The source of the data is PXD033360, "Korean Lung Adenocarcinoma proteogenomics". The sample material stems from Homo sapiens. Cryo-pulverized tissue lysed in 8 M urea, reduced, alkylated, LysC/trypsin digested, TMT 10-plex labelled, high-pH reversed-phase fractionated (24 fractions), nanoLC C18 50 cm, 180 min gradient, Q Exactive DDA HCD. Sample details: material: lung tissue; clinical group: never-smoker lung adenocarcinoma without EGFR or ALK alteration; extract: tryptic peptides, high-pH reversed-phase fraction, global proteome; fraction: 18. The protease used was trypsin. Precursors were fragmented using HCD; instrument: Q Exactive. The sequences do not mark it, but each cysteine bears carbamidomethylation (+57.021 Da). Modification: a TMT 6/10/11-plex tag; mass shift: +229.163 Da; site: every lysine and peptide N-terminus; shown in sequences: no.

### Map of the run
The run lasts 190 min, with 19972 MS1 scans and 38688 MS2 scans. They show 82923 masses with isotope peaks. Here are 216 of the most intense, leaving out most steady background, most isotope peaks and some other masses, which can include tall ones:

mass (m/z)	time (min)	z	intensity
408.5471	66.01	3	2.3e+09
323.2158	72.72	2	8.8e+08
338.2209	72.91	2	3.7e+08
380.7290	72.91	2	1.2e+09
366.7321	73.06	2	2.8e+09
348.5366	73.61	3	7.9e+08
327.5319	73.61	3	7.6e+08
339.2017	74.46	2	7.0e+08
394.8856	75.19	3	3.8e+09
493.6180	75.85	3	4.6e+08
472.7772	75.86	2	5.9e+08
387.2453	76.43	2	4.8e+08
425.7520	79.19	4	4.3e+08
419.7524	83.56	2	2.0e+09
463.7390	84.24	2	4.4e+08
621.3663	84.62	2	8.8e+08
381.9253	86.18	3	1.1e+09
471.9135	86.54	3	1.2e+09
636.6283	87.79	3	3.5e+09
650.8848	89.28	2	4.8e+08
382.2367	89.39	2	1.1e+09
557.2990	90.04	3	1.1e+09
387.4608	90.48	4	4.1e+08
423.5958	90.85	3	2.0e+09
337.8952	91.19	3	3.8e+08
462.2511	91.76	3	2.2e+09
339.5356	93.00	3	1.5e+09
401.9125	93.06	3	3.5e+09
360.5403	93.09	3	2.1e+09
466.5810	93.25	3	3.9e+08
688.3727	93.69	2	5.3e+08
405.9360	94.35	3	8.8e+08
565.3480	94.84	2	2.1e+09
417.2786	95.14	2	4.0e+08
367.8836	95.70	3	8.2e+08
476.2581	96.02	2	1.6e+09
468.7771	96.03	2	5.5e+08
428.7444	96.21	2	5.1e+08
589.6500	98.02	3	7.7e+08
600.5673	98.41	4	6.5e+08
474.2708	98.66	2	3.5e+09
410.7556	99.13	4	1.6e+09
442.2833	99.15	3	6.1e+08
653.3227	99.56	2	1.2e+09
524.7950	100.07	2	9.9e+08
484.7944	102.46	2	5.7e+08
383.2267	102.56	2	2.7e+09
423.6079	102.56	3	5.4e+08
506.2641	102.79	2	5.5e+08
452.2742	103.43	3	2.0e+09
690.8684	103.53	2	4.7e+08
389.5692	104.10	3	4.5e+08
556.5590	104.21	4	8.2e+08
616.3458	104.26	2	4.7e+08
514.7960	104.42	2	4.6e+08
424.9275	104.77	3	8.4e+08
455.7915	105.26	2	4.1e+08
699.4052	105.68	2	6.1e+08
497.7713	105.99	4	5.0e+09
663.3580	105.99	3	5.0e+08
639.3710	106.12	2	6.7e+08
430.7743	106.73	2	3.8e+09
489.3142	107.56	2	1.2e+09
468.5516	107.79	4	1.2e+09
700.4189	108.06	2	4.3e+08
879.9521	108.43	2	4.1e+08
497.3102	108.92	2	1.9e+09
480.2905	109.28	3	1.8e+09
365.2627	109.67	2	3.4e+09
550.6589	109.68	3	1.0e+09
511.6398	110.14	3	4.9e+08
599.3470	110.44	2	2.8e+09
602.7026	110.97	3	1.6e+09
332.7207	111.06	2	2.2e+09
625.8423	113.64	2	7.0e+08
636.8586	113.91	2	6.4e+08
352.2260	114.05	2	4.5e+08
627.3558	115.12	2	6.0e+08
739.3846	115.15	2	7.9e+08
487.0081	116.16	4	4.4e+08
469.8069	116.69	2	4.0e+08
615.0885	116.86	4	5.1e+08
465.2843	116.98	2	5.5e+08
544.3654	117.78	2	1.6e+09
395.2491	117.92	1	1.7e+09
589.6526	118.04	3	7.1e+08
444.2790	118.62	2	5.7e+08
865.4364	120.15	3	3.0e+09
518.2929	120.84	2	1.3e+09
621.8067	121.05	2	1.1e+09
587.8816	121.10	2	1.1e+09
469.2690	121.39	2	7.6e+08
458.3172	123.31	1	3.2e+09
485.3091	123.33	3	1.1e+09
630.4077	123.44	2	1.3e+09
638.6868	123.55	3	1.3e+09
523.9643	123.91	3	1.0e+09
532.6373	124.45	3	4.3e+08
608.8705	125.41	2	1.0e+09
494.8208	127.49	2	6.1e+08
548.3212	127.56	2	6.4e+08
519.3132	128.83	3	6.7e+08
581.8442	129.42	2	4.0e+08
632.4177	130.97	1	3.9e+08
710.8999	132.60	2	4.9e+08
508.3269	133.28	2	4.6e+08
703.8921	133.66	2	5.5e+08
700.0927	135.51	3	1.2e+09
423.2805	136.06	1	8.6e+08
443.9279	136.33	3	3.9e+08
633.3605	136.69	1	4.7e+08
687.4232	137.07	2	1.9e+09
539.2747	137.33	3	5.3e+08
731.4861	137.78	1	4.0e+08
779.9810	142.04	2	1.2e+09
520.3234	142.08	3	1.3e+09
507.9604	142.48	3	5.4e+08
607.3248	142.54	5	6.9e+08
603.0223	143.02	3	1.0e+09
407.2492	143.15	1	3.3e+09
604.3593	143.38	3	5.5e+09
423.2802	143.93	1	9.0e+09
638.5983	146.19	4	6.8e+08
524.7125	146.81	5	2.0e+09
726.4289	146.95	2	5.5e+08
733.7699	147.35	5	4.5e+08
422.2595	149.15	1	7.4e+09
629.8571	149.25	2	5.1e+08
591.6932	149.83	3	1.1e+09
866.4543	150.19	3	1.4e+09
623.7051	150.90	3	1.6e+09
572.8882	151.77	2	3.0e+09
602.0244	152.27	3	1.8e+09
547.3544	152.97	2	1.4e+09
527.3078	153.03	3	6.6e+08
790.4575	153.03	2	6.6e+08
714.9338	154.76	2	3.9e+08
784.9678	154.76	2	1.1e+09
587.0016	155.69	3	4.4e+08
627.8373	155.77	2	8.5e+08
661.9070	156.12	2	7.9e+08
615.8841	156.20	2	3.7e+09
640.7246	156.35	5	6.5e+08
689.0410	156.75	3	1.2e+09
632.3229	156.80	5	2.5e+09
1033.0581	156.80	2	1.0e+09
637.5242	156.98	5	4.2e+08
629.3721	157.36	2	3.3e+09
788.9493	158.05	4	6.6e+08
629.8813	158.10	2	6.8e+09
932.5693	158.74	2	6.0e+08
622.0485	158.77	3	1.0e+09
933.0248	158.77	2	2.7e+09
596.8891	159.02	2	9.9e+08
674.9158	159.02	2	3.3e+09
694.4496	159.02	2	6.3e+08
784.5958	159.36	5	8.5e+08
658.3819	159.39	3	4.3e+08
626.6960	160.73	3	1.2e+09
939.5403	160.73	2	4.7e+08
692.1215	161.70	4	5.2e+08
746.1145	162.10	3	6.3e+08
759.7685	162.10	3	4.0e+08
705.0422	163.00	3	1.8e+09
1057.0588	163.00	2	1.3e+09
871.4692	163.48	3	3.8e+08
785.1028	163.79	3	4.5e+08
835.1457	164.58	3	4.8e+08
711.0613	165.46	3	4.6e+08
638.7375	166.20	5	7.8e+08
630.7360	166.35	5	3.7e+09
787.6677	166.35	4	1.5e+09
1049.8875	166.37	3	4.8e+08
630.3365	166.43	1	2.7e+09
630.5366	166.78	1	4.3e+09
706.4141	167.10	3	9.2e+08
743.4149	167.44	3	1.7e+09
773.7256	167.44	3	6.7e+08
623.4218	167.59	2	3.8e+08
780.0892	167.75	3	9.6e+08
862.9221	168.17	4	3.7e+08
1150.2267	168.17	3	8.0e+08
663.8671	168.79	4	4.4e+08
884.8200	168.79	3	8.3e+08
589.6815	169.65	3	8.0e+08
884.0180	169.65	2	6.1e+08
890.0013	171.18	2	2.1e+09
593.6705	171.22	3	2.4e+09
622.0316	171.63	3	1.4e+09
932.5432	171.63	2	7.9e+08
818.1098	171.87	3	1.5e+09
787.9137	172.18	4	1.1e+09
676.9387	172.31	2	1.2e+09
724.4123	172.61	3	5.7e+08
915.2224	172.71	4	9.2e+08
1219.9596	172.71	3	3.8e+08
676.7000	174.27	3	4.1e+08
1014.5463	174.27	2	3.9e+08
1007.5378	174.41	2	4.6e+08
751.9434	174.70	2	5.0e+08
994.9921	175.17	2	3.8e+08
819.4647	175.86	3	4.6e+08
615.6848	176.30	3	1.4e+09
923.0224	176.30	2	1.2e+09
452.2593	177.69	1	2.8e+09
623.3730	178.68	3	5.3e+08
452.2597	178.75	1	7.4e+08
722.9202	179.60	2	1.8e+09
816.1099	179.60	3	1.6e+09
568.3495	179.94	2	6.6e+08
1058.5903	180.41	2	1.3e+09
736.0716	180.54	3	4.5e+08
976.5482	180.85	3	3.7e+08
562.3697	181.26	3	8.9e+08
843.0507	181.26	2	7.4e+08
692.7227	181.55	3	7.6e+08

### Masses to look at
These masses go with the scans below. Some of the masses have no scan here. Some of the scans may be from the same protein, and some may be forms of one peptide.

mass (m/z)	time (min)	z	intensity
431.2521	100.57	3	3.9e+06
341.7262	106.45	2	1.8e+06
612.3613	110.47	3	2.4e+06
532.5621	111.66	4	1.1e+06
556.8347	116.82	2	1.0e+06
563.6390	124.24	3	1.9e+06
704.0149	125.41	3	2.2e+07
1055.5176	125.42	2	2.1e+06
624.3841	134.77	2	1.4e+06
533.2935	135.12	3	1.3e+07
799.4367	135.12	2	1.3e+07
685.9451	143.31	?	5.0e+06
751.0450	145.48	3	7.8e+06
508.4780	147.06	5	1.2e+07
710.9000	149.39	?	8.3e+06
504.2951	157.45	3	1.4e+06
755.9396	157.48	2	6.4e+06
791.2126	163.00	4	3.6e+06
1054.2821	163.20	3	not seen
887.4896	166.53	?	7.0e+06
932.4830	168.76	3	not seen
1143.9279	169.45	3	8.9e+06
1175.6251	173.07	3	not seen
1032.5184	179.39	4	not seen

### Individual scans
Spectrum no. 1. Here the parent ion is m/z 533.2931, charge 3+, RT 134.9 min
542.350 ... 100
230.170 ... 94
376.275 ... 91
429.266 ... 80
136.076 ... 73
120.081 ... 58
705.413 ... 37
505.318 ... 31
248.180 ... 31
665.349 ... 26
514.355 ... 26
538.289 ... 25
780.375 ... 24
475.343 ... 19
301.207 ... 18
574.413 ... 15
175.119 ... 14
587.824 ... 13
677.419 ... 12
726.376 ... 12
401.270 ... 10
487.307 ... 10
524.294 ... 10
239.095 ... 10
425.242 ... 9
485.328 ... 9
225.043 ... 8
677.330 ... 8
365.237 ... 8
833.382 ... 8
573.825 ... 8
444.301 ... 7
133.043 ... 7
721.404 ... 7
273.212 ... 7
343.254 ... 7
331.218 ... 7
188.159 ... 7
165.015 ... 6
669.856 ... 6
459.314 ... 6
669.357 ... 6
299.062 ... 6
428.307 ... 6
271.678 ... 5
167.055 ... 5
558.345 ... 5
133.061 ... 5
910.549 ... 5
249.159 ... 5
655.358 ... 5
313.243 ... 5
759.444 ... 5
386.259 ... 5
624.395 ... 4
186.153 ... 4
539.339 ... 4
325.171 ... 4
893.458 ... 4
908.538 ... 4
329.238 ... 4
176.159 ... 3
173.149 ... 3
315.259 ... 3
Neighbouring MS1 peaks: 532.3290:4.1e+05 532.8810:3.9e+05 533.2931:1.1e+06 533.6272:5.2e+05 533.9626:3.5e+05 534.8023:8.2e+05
Putative IDs:
1. AQLYIDCEK 0.99
Fragment ions:
  542.350 b3
  230.170 cleaved tag
  376.275 y1
  429.266 b2
  136.076 immonium Y
  705.413 b4
  505.318 y2
  665.349 y3
  514.355 a3
  780.375 y4
  301.207 b1
  677.419 a4
  401.270 a2
  487.307 y2-H2O
  133.043 immonium C(cam)
  273.212 a1
  893.458 y5

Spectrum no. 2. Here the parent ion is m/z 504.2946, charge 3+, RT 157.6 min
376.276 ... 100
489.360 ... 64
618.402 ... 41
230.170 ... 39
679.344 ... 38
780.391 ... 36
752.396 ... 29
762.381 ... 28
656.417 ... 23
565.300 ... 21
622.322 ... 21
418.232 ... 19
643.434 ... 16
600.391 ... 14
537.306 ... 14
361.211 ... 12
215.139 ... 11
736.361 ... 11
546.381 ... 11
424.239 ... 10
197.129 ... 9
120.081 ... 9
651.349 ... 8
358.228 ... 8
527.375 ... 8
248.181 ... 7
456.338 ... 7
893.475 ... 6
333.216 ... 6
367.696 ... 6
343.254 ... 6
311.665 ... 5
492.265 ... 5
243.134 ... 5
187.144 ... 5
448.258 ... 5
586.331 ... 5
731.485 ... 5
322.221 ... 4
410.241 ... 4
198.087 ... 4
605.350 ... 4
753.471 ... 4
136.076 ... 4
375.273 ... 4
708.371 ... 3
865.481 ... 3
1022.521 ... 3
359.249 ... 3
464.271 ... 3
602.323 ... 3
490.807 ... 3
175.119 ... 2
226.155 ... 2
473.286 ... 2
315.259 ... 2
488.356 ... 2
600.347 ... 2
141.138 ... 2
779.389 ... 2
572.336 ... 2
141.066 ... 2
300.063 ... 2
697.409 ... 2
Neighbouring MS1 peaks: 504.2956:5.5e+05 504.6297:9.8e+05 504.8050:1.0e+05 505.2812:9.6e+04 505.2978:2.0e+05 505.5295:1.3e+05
Putative IDs:
1. MGFGGTLEIK 0.99
Fragment ions:
  376.276 y1
  489.360 y2
  618.402 y3
  230.170 cleaved tag
  679.344 b5
  780.391 b6
  752.396 a6
  762.381 b6-H2O
  565.300 b3
  622.322 b4
  418.232 b2
  600.391 y3-H2O
  537.306 a3
  361.211 b1
  215.139 internal TL
  197.129 internal TL-H2O
  120.081 immonium F
  651.349 a5
  893.475 b7
  333.216 a1
  243.134 internal LE
  187.144 internal TL-CO
  731.485 y4
  865.481 a7
  1022.521 b8
  359.249 y1-NH3

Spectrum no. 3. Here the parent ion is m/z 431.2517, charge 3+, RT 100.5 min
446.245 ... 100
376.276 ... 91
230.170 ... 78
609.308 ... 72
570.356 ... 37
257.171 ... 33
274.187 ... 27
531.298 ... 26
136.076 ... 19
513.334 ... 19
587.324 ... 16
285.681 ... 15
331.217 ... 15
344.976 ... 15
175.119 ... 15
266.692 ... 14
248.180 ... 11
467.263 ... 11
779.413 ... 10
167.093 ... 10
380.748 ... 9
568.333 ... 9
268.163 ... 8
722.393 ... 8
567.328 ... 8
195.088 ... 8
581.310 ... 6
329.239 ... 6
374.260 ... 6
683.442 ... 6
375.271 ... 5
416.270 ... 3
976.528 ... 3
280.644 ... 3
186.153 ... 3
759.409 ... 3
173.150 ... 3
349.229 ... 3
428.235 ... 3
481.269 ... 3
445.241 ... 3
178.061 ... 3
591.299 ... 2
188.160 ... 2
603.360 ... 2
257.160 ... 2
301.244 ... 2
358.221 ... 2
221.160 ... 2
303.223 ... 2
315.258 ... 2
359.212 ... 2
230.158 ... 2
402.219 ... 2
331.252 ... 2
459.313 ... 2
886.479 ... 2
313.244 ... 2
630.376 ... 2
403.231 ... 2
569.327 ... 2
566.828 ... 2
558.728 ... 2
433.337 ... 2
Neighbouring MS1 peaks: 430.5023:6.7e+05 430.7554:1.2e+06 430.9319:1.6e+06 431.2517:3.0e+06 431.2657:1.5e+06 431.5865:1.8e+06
Putative IDs:
1. TN(deam)YIGHK 0.99
Fragment ions:
  446.245 b2
  376.276 y1
  230.170 cleaved tag
  609.308 b3
  570.356 y3
  257.171 y2 2+
  136.076 immonium Y
  513.334 y2
  285.681 y3 2+
  331.217 b1
  779.413 b5
  167.093 internal GH-CO
  722.393 b4
  195.088 internal GH
  581.310 a3
  683.442 y4
  428.235 b2-H2O
  481.269 y6 2+
  591.299 b3-H2O
  303.223 a1

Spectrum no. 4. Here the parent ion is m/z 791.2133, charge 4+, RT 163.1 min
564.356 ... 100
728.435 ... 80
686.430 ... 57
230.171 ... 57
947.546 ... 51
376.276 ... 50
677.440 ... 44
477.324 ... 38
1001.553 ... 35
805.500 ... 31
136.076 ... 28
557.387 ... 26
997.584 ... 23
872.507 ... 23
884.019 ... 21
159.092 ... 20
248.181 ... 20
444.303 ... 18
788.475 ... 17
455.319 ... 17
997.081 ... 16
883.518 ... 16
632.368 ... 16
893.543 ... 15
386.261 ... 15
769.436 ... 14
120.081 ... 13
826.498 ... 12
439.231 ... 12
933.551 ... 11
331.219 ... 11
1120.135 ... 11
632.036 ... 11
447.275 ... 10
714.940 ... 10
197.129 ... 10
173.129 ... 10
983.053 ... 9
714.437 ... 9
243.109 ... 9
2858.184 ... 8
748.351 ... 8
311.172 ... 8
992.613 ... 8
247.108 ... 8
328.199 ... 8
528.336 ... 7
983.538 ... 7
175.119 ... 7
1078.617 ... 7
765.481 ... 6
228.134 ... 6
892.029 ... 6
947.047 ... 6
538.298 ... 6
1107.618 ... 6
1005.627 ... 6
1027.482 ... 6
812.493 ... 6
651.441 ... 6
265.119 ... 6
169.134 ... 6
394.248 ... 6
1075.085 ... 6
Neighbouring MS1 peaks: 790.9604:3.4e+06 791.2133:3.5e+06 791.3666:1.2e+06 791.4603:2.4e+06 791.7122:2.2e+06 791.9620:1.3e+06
Putative IDs:
1. TILEWEPKPVNQVYTVQISTK as its M+1 isotope 0.99
Fragment ions:
  564.356 y3
  728.435 b8 2+
  686.430 b4
  230.171 cleaved tag
  947.546 b12 2+
  376.276 y1
  677.440 y4
  477.324 y2
  1001.553 b6
  805.500 y5
  136.076 immonium Y
  557.387 b3
  997.584 b13 2+ isotope
  872.507 b5
  884.019 b11 2+ isotope
  159.092 immonium W
  444.303 b2
  788.475 y5-NH3
  455.319 internal PK
  997.081 b13 2+
  883.518 b11 2+
  893.543 internal PKPVNQ
  826.498 b10 2+
  439.231 internal PVNQ
  331.219 b1
  1120.135 b15-H2O 2+
  197.129 internal PV
  243.109 internal NQ
  311.172 internal PVN
  247.108 internal YT-H2O
  983.538 b6-H2O
  1078.617 b14 2+
  765.481 internal PKPVN
  228.134 internal QV
  538.298 internal PVNQV
  651.441 internal PKPV
  265.119 internal YT
  169.134 internal PV-CO
  394.248 y5-H2O 2+

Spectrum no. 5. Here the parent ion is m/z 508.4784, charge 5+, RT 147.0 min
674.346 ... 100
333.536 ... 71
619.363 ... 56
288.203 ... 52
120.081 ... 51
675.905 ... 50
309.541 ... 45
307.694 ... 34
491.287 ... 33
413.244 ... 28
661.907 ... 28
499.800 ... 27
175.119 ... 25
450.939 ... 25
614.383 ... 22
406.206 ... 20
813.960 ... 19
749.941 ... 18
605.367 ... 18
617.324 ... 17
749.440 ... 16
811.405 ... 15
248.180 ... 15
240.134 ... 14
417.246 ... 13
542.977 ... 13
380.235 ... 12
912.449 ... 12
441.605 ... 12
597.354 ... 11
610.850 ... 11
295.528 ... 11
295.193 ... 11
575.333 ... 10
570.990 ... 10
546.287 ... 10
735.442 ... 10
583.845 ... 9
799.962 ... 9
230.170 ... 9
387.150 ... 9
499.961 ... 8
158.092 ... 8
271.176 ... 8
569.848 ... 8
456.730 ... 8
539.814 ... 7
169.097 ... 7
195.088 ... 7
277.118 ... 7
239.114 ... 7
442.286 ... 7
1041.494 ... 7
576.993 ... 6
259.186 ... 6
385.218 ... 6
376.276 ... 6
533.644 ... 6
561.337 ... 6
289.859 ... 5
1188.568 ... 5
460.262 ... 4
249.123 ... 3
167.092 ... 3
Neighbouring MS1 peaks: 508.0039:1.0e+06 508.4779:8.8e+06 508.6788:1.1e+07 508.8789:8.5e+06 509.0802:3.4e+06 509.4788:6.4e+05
Putative IDs:
1. RLDLRDPAALFETHGAEEIR 0.99
Fragment ions:
  674.346 y6
  333.536 b6 3+
  619.363 b9 2+
  288.203 y2
  120.081 immonium F
  675.905 b10 2+
  307.694 b3 2+
  491.287 b6-NH3 2+
  413.244 b9 3+
  499.800 b6 2+
  175.119 y1
  450.939 b10 3+
  614.383 b3
  406.206 y7 2+
  813.960 b12 2+
  749.941 b11 2+ isotope
  617.324 y5
  749.440 b11 2+
  811.405 y7
  240.134 internal PAA
  417.246 y3
  542.977 b12 3+
  912.449 y8
  597.354 b3-NH3
  610.850 b9-NH3 2+
  295.528 b5 3+ isotope
  295.193 b5 3+
  575.333 b8-NH3 2+
  546.287 y4
  583.845 b8 2+
  230.170 cleaved tag
  387.150 internal GAEE
  499.961 b11 3+
  158.092 y1-NH3
  271.176 y2-NH3
  456.730 y8 2+
  539.814 b7-NH3 2+
  169.097 internal PA
  195.088 internal HG
  277.118 internal FE
  239.114 internal TH
  442.286 b5 2+
  1041.494 y9
  385.218 internal DLR
  1188.568 y10
  249.123 internal FE-CO
  167.092 internal HG-CO

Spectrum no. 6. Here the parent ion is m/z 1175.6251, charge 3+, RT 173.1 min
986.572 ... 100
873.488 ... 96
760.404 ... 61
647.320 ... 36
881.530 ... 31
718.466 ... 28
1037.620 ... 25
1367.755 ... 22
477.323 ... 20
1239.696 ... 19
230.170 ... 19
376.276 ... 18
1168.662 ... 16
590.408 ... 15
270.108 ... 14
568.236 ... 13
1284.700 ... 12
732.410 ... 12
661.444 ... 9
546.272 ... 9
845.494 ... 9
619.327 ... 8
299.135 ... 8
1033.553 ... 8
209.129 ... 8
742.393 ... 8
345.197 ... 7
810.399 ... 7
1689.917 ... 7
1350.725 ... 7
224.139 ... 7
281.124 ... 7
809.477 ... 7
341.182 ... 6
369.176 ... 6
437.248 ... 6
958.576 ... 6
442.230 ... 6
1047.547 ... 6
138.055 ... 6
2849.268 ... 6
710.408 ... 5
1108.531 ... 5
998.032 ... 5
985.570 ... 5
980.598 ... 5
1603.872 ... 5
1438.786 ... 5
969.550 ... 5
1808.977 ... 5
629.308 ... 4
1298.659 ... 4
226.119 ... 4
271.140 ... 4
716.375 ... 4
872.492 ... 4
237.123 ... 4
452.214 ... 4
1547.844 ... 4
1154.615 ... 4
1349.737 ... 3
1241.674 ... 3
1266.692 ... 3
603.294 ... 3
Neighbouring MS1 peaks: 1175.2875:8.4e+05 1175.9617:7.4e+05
Putative IDs:
1. DSNTILLPSNPGDVTSM(ox)VAQAMGVYGALTK 0.90
Fragment ions:
  986.572 b7
  873.488 b6
  760.404 b5
  647.320 b4
  881.530 y6
  718.466 y5
  1037.620 y8
  1367.755 y11
  477.323 y2
  1239.696 y10
  230.170 cleaved tag
  376.276 y1
  1168.662 y9
  590.408 y3
  270.108 internal PGD
  568.236 internal PSNPGD
  1284.700 b10
  732.410 a5
  661.444 y4
  546.272 b3
  845.494 a6
  619.327 a4
  299.135 internal PSN
  742.393 b5-H2O
  345.197 b1
  1350.725 y11-NH3
  281.124 internal PSN-H2O
  369.176 internal PGDV
  958.576 a7
  980.598 y7
  1438.786 b12
  969.550 b7-NH3
  1808.977 y16-CH4SO
  629.308 b4-H2O
  271.140 internal AQA
  1349.737 y11-H2O
  1266.692 b10-H2O

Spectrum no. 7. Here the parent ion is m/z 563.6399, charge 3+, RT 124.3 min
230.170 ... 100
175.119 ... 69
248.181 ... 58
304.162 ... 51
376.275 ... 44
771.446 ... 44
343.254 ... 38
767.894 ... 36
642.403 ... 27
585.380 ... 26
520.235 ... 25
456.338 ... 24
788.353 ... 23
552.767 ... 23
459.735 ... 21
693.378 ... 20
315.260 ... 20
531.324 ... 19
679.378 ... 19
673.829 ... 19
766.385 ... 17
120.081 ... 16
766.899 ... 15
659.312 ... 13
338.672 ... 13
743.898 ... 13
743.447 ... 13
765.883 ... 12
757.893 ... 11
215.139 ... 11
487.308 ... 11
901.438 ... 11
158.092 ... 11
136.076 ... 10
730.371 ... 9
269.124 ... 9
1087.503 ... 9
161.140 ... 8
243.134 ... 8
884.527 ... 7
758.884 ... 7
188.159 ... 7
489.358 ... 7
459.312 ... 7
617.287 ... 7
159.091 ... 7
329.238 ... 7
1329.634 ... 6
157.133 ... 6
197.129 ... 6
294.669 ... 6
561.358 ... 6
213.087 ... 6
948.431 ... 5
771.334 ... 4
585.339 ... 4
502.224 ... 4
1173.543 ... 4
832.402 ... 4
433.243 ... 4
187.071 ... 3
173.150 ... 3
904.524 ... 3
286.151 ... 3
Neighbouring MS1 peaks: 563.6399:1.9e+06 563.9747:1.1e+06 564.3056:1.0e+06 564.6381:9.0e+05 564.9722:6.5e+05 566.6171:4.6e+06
Putative IDs:
1. ILEGELERSEER 0.99
Fragment ions:
  230.170 cleaved tag
  175.119 y1
  304.162 y2
  771.446 b5
  343.254 b1
  642.403 b4
  585.380 b3
  520.235 y4
  456.338 b2
  788.353 y6-NH3
  552.767 y9 2+
  459.735 y7 2+
  693.378 b10 2+
  315.260 a1
  673.829 y11 2+
  659.312 y5-NH3
  338.672 y5 2+
  743.447 a5
  757.893 b11 2+
  215.139 internal LE-CO
  901.438 y7-NH3
  158.092 y1-NH3
  1087.503 y9-NH3
  243.134 internal LE
  884.527 b6
  617.287 y10 2+
  1329.634 y11-NH3
  585.339 b8 2+
  502.224 y4-H2O
  187.071 internal EG
  286.151 y2-H2O

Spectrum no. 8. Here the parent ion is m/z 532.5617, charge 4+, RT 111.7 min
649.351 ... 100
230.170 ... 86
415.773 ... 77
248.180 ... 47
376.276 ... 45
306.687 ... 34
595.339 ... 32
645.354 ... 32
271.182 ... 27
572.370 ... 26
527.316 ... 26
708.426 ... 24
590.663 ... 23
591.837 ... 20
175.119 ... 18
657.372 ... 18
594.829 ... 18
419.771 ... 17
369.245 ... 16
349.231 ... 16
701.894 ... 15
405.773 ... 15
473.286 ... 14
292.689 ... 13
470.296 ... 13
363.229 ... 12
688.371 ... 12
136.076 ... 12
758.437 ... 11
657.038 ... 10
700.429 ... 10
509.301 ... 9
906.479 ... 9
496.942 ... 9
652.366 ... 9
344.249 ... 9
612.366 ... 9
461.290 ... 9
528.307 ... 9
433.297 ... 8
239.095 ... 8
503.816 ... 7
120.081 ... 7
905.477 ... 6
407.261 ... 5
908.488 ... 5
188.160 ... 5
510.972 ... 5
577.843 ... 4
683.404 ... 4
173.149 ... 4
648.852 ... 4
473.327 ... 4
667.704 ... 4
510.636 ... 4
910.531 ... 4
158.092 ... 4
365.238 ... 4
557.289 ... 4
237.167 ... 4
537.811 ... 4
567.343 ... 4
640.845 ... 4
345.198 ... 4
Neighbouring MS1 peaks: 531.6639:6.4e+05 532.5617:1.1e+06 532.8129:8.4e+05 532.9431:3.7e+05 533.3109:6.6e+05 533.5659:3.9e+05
Putative IDs:
1. RPELLTNEDLQGRK 0.99
Fragment ions:
  649.351 b9 2+
  230.170 cleaved tag
  415.773 y5 2+
  376.276 y1
  306.687 b3 2+
  595.339 b3-NH3
  645.354 y9 2+
  572.370 y3-NH3
  527.316 b7 2+
  708.426 b4-NH3
  591.837 b8 2+
  594.829 y8 2+
  419.771 b5 2+
  701.894 y10 2+
  473.286 y6 2+
  470.296 b6 2+
  363.229 b4 2+
  758.437 y11 2+
  700.429 y4-NH3
  612.366 b3
  461.290 b6-H2O 2+
  528.307 prec-NH3 4+
  407.261 y5-NH3 2+
  537.811 y7 2+

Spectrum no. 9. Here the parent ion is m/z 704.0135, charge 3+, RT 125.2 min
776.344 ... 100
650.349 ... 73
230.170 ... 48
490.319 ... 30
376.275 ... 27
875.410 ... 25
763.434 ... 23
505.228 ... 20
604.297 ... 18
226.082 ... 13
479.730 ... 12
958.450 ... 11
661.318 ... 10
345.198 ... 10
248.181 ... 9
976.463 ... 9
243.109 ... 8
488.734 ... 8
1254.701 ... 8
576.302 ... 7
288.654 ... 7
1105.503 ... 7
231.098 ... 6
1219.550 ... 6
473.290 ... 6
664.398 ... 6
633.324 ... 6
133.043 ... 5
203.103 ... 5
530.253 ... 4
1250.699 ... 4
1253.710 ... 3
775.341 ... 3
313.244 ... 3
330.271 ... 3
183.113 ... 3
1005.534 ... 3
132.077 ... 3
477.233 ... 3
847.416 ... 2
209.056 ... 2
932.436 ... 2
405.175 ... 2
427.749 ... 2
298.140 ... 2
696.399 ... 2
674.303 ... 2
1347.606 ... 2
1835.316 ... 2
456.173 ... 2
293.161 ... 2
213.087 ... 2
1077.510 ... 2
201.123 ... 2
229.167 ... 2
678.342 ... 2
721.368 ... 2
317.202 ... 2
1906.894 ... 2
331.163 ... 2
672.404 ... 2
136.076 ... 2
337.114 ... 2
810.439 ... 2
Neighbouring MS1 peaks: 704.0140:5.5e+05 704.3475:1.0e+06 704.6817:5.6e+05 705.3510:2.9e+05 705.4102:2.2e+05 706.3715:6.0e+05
Putative IDs:
1. DCVGDVTENQICNK 0.99
Fragment ions:
  776.344 b5
  650.349 y3
  230.170 cleaved tag
  490.319 y2
  376.275 y1
  875.410 b6
  763.434 y4
  505.228 b2
  604.297 b3
  958.450 b7-H2O
  661.318 b4
  345.198 b1
  976.463 b7
  243.109 internal NQ
  576.302 a3
  1105.503 b8
  231.098 internal TE
  1219.550 b9
  473.290 y2-NH3
  633.324 y3-NH3
  133.043 immonium C(cam)
  203.103 internal TE-CO
  183.113 internal VT-H2O
  1005.534 y6
  477.233 a2
  847.416 a6
  1347.606 b10
  213.087 internal TE-H2O
  1077.510 a8
  201.123 internal VT
  317.202 a1

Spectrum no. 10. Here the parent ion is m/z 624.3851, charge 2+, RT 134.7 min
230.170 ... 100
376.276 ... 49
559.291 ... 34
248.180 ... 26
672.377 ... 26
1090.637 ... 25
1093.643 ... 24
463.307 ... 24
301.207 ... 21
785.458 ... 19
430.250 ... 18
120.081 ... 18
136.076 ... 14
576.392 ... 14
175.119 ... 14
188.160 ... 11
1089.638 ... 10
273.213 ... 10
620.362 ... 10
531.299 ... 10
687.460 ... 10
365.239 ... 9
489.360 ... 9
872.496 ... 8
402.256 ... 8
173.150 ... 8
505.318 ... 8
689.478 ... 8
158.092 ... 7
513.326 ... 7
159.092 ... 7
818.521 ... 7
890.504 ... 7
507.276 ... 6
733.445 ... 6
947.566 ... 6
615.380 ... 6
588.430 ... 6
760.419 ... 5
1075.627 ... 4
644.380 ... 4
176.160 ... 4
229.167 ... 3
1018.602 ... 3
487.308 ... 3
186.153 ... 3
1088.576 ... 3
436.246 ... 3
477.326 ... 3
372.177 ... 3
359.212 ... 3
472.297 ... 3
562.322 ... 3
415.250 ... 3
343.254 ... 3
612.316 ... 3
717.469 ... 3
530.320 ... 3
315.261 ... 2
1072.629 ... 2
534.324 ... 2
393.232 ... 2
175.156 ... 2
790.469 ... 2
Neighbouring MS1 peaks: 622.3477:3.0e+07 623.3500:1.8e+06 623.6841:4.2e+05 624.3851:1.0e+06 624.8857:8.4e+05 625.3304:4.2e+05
Putative IDs:
1. AEELLSK 0.50
2. AEEILSK 0.50
Leucine and isoleucine cannot be told apart here.
Fragment ions under the best match:
  230.170 cleaved tag
  376.276 y1
  559.291 b3
  672.377 b4
  463.307 y2
  301.207 b1
  785.458 b5
  430.250 b2
  576.392 y3
  273.213 a1
  531.299 a3
  872.496 b6
  402.256 a2
  689.478 y4
  818.521 y5
  947.566 y6
  615.380 prec-H2O 2+
  644.380 a4
  372.177 internal EEL

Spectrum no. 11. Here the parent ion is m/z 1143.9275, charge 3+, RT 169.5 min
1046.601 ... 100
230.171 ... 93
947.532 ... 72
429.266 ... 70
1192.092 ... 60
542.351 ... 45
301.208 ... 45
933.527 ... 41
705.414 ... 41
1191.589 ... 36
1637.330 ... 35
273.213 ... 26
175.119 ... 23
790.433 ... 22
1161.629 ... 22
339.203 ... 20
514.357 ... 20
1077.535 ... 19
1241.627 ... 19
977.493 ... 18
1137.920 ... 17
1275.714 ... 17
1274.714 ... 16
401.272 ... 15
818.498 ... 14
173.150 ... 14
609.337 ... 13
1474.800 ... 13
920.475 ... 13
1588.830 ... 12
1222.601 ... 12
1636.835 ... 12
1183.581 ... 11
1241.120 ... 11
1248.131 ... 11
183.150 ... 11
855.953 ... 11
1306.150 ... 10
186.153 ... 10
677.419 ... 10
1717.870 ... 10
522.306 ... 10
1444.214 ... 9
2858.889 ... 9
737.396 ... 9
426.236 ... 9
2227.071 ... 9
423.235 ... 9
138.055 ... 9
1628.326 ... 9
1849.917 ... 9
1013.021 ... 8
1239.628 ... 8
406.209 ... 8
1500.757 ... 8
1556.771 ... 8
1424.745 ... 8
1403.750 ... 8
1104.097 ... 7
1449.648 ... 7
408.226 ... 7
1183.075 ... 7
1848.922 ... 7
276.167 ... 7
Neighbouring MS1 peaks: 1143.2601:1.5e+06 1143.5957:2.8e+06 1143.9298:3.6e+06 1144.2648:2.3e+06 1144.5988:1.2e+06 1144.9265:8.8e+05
Putative IDs:
1. AQLYIDCEKMENAELDVPIQSVFTR as its M+2 isotope 0.99
Fragment ions:
  1046.601 y9
  230.171 cleaved tag
  947.532 y8
  429.266 b2
  1192.092 b16 2+ isotope
  542.351 b3
  301.208 b1
  933.527 b6
  705.414 b4
  1191.589 b16 2+
  273.213 a1
  175.119 y1
  790.433 b9 2+
  1161.629 y10
  339.203 internal PIQ
  514.357 a3
  1077.535 b14 2+
  1241.627 b17 2+ isotope
  977.493 b12 2+
  1275.714 y11 isotope
  1274.714 y11
  401.272 a2
  818.498 b5
  609.337 y5
  1474.800 y13
  920.475 b11 2+
  1588.830 y14
  1222.601 b8
  1183.581 b16-NH3 2+ isotope
  1241.120 b17 2+
  1248.131 y19 2+
  855.953 b10 2+
  677.419 a4
  1717.870 y15
  522.306 y4
  737.396 y6
  426.236 internal PIQS
  423.235 y3
  1849.917 y16 isotope
  1013.021 b13 2+
  406.209 y3-NH3
  1403.750 y12
  1183.075 b16-NH3 2+
  1848.922 y16
  276.167 y2

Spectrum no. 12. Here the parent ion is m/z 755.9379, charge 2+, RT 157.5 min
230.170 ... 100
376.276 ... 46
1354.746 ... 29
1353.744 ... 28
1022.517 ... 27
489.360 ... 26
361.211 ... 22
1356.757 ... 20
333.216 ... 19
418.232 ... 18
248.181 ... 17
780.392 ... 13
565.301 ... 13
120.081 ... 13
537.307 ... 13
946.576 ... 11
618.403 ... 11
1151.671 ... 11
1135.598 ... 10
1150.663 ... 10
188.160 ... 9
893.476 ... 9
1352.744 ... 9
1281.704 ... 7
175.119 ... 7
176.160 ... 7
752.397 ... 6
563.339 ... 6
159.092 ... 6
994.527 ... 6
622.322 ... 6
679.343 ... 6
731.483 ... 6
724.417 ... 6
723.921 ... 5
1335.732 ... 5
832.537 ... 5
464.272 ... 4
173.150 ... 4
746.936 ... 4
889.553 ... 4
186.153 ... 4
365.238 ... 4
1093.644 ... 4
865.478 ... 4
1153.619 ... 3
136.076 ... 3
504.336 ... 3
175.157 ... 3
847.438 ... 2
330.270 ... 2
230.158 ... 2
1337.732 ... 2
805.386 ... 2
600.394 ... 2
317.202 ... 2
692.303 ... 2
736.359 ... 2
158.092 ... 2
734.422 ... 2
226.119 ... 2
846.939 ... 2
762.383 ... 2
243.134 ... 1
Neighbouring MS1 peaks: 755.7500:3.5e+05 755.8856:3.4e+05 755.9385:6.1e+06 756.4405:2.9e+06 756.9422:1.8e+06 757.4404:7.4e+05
Same neutral mass as scan 2, in a different charge state and at about the same time. Shared peaks include that scan's b5, b6, b7, b8, y1, y2, y3 and y4.
Putative IDs:
1. MGFGGTLEIK 0.99
Fragment ions:
  230.170 cleaved tag
  376.276 y1
  1022.517 b8
  489.360 y2
  361.211 b1
  333.216 a1
  418.232 b2
  780.392 b6
  565.301 b3
  120.081 immonium F
  537.307 a3
  946.576 y7
  618.403 y3
  1151.671 y9 isotope
  1135.598 b9
  1150.663 y9
  893.476 b7
  752.397 a6
  994.527 a8
  622.322 b4
  679.343 b5
  731.483 y4
  832.537 y5
  746.936 prec-H2O 2+
  889.553 y6
  1093.644 y8
  865.478 a7
  600.394 y3-H2O
  762.383 b6-H2O
  243.134 internal LE

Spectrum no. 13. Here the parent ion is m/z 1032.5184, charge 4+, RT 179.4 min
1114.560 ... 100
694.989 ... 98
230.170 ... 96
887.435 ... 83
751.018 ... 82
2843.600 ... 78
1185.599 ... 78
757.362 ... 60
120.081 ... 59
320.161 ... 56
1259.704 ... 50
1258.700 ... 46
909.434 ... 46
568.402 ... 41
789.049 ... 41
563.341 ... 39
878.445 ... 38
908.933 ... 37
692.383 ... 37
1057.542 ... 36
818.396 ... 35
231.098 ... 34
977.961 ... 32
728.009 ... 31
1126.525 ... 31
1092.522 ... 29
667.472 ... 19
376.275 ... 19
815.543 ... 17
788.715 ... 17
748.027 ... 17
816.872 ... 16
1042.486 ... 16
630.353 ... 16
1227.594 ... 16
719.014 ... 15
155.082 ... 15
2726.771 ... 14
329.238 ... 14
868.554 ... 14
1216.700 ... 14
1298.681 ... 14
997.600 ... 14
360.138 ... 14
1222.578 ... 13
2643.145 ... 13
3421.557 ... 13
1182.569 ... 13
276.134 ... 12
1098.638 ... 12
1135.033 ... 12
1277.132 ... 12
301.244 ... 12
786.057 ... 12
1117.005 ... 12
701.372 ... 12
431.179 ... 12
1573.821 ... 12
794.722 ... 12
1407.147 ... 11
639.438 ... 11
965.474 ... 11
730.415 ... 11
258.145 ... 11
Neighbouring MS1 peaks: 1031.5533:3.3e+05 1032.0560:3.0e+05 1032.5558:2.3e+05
Putative IDs:
1. VYAEADSQESADHLAHEVSLAVFQLAGGIGERPQPGF as its M+2 isotope 0.98
Fragment ions:
  1114.560 y11
  694.989 b17 3+
  230.170 cleaved tag
  887.435 y8
  1185.599 y12
  120.081 immonium F
  320.161 y3
  909.434 b15 2+ isotope
  563.341 b3
  878.445 b6
  908.933 b15 2+
  692.383 b4
  1057.542 y10
  818.396 b21 3+
  728.009 b18 3+
  1126.525 b19-NH3 2+
  816.872 b13 2+
  155.082 internal PG
  329.238 b1
  1298.681 y13
  1222.578 b9
  1182.569 b20-H2O 2+
  276.134 internal FQ
  1135.033 b19 2+
  301.244 a1
  701.372 y6
  1573.821 y15
  794.722 b20 3+
  965.474 b7

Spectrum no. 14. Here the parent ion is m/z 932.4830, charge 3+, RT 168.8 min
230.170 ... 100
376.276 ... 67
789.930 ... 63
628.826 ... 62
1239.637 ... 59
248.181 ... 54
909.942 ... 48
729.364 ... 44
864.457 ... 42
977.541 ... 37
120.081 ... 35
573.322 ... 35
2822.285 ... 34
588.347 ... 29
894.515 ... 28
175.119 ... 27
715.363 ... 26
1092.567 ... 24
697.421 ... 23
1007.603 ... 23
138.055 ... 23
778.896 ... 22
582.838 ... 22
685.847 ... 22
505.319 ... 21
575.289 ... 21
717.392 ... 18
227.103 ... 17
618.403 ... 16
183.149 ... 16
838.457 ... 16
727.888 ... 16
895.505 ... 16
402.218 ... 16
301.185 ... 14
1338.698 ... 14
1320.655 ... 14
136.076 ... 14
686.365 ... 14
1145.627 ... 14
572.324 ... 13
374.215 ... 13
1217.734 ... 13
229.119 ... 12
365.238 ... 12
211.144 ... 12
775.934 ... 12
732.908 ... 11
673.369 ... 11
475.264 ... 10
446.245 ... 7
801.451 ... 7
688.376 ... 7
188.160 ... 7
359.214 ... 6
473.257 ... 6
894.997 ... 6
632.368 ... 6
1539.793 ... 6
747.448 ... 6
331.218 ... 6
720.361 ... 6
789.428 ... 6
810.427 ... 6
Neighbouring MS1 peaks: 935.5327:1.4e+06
Putative IDs:
1. TNRIPESGGDNSVFDIFELTGAAR 0.90
Fragment ions:
  230.170 cleaved tag
  628.826 b10 2+
  1239.637 y11
  909.942 b15 2+
  729.364 b12 2+
  864.457 y8
  977.541 y9
  120.081 immonium F
  588.347 y6
  175.119 y1
  1092.567 y10
  697.421 b4-NH3
  778.896 b13 2+
  685.847 b11 2+
  717.392 y7
  301.185 b3 2+
  1338.698 y12
  374.215 y4
  475.264 y5
  1539.793 y14
  331.218 b1
  720.361 b12-H2O 2+

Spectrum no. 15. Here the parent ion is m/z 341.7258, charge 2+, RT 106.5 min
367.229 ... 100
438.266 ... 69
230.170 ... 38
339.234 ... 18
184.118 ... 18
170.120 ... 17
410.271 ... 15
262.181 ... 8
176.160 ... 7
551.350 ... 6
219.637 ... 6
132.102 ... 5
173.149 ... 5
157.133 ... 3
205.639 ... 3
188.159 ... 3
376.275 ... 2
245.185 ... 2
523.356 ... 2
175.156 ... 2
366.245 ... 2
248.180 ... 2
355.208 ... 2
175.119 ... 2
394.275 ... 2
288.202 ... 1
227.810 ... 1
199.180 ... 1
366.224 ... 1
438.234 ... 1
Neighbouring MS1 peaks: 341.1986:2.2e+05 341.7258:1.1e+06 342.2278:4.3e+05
Putative IDs: no confident match

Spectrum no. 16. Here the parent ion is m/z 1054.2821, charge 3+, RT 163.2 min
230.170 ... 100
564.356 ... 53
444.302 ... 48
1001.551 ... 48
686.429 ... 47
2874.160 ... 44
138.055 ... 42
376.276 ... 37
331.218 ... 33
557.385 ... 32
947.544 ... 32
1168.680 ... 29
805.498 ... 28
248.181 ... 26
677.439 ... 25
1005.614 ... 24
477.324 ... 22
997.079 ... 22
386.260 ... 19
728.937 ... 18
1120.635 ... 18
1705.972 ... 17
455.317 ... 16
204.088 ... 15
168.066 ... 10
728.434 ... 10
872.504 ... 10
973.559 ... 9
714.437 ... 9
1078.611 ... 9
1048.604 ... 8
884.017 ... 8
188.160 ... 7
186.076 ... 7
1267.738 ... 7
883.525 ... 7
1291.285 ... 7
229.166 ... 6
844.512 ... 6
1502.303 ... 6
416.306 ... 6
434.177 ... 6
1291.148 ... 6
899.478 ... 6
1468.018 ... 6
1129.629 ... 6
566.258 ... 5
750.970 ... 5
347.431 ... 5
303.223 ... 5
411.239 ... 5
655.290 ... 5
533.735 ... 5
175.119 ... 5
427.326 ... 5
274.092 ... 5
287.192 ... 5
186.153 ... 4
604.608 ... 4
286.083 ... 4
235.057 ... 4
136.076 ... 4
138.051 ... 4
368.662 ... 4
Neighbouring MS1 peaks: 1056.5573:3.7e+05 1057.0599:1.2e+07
Putative IDs:
1. TILEWEPKPVNQVYTVQISTK 0.99
Fragment ions:
  230.170 cleaved tag
  564.356 y3
  444.302 b2
  1001.551 b6
  686.429 b4
  376.276 y1
  331.218 b1
  557.385 b3
  947.544 b12 2+
  1168.680 y8
  805.498 y5
  677.439 y4
  1005.614 y7
  477.324 y2
  997.079 b13 2+
  1705.972 y13
  455.317 internal PK
  728.434 b8 2+
  872.504 b5
  973.559 a6
  1078.611 b14 2+
  1048.604 prec-NH3 3+
  1267.738 y9
  844.512 a5
  416.306 a2
  303.223 a1
  427.326 internal PK-CO
  136.076 immonium Y

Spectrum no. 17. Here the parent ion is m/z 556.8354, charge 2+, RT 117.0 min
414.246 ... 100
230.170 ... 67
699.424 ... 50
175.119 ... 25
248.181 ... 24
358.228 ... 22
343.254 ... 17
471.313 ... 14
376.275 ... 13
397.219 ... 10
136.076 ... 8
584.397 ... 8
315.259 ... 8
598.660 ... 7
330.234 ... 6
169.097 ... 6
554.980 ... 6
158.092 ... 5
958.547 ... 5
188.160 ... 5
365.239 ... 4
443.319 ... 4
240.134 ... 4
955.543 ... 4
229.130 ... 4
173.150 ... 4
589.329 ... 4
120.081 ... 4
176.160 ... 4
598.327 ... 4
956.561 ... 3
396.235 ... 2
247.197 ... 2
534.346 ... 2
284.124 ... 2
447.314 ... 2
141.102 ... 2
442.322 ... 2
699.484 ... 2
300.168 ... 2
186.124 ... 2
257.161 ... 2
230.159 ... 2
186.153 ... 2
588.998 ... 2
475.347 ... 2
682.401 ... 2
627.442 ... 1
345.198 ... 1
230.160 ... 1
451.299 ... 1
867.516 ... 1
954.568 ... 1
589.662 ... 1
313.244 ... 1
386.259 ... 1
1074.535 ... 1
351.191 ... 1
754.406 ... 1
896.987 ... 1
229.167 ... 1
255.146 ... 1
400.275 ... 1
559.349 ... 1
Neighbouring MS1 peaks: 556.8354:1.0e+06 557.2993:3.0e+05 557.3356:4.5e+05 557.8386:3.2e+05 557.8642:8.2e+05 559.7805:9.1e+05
Putative IDs:
1. QILDPAAR 0.99
Fragment ions:
  414.246 y4
  230.170 cleaved tag
  699.424 b4
  175.119 y1
  358.228 b1
  471.313 b2
  397.219 y4-NH3
  584.397 b3
  330.234 a1
  169.097 internal PA
  158.092 y1-NH3
  443.319 a2
  240.134 internal PAA
  229.130 y2-NH3
  396.235 y4-H2O
  284.124 internal DPA
  141.102 internal PA-CO
  300.168 y3-NH3
  682.401 b4-NH3
  867.516 b6

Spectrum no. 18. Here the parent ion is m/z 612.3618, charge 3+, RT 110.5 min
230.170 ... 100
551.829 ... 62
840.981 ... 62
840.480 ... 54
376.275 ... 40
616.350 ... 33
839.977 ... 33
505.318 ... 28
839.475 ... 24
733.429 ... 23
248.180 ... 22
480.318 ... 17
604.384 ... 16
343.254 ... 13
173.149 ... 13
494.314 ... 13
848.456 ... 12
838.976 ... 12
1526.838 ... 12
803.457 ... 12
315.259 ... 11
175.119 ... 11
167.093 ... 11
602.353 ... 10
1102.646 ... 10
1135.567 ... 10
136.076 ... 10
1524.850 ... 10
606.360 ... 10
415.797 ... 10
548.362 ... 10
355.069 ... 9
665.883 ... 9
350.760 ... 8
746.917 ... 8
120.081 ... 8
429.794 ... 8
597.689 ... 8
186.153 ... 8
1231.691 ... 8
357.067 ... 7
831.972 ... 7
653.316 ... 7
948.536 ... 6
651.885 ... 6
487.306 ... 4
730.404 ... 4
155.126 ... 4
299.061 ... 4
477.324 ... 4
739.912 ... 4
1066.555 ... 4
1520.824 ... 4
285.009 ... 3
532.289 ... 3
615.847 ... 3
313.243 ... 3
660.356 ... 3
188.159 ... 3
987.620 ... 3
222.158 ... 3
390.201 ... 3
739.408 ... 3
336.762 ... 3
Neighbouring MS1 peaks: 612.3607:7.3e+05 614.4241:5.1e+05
Putative IDs:
1. LKGTEDEVEK 0.99
Fragment ions:
  230.170 cleaved tag
  551.829 b6 2+
  376.275 y1
  616.350 b7 2+
  505.318 y2
  733.429 y4
  604.384 y3
  343.254 b1
  494.314 b5 2+
  848.456 y5
  315.259 a1
  1102.646 b6
  1135.567 y8
  606.360 prec-H2O 3+
  665.883 b8 2+
  350.760 b2 2+
  746.917 y9 2+
  429.794 b4 2+
  1231.691 b7
  487.306 y2-H2O
  730.404 b9 2+
  987.620 b5

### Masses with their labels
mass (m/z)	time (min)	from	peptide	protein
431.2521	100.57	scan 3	TN(deam)YIGHK	THBS1
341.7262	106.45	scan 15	not assigned	-
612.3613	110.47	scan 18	LKGTEDEVEK	TPM2
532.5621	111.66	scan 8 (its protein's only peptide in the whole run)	RPELLTNEDLQGRK	PRMT7 (rests on one peptide)
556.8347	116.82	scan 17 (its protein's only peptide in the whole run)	QILDPAAR	MKI67 (rests on one peptide)
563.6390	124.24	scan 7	ILEGELERSEER	TPM2
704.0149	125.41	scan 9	DCVGDVTENQICNK	THBS1
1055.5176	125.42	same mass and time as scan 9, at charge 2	DCVGDVTENQICNK	THBS1
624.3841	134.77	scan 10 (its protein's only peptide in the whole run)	AEELLSK (I or L uncertain)	ADD2 (or a close relative) (rests on one peptide)
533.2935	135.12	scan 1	AQLYIDCEK	THBS1
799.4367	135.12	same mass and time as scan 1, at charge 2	AQLYIDCEK	THBS1
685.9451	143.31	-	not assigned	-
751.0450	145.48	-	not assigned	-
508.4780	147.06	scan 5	RLDLRDPAALFETHGAEEIR	COG1
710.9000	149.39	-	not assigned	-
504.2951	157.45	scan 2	MGFGGTLEIK	SEC23A
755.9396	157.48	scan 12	MGFGGTLEIK	SEC23A
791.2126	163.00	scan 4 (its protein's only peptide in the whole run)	TILEWEPKPVNQVYTVQISTK as its M+1 isotope	F3 (rests on one peptide)
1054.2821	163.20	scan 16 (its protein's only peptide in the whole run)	TILEWEPKPVNQVYTVQISTK	F3 (rests on one peptide)
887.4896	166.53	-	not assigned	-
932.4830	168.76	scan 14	TNRIPESGGDNSVFDIFELTGAAR	THBS1
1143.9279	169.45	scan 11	AQLYIDCEKMENAELDVPIQSVFTR as its M+2 isotope	THBS1
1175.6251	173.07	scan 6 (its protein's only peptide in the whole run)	DSNTILLPSNPGDVTSM(ox)VAQAMGVYGALTK	STOML2 (rests on one peptide)
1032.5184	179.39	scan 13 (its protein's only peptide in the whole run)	VYAEADSQESADHLAHEVSLAVFQLAGGIGERPQPGF as its M+2 isotope	PGM3 (rests on one peptide)

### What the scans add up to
- Scans 1, 3, 9, 11 and 14: 5 peptides of Thrombospondin-1 (THBS1, P07996). These scans cover residues 18-41, 165-189, 256-262 and 530-543 of its 1170 residues.
- Scans 7 and 18: 2 peptides of Tropomyosin beta chain (TPM2, P07951). These scans cover residues 50-59 and 171-182 of its 284 residues.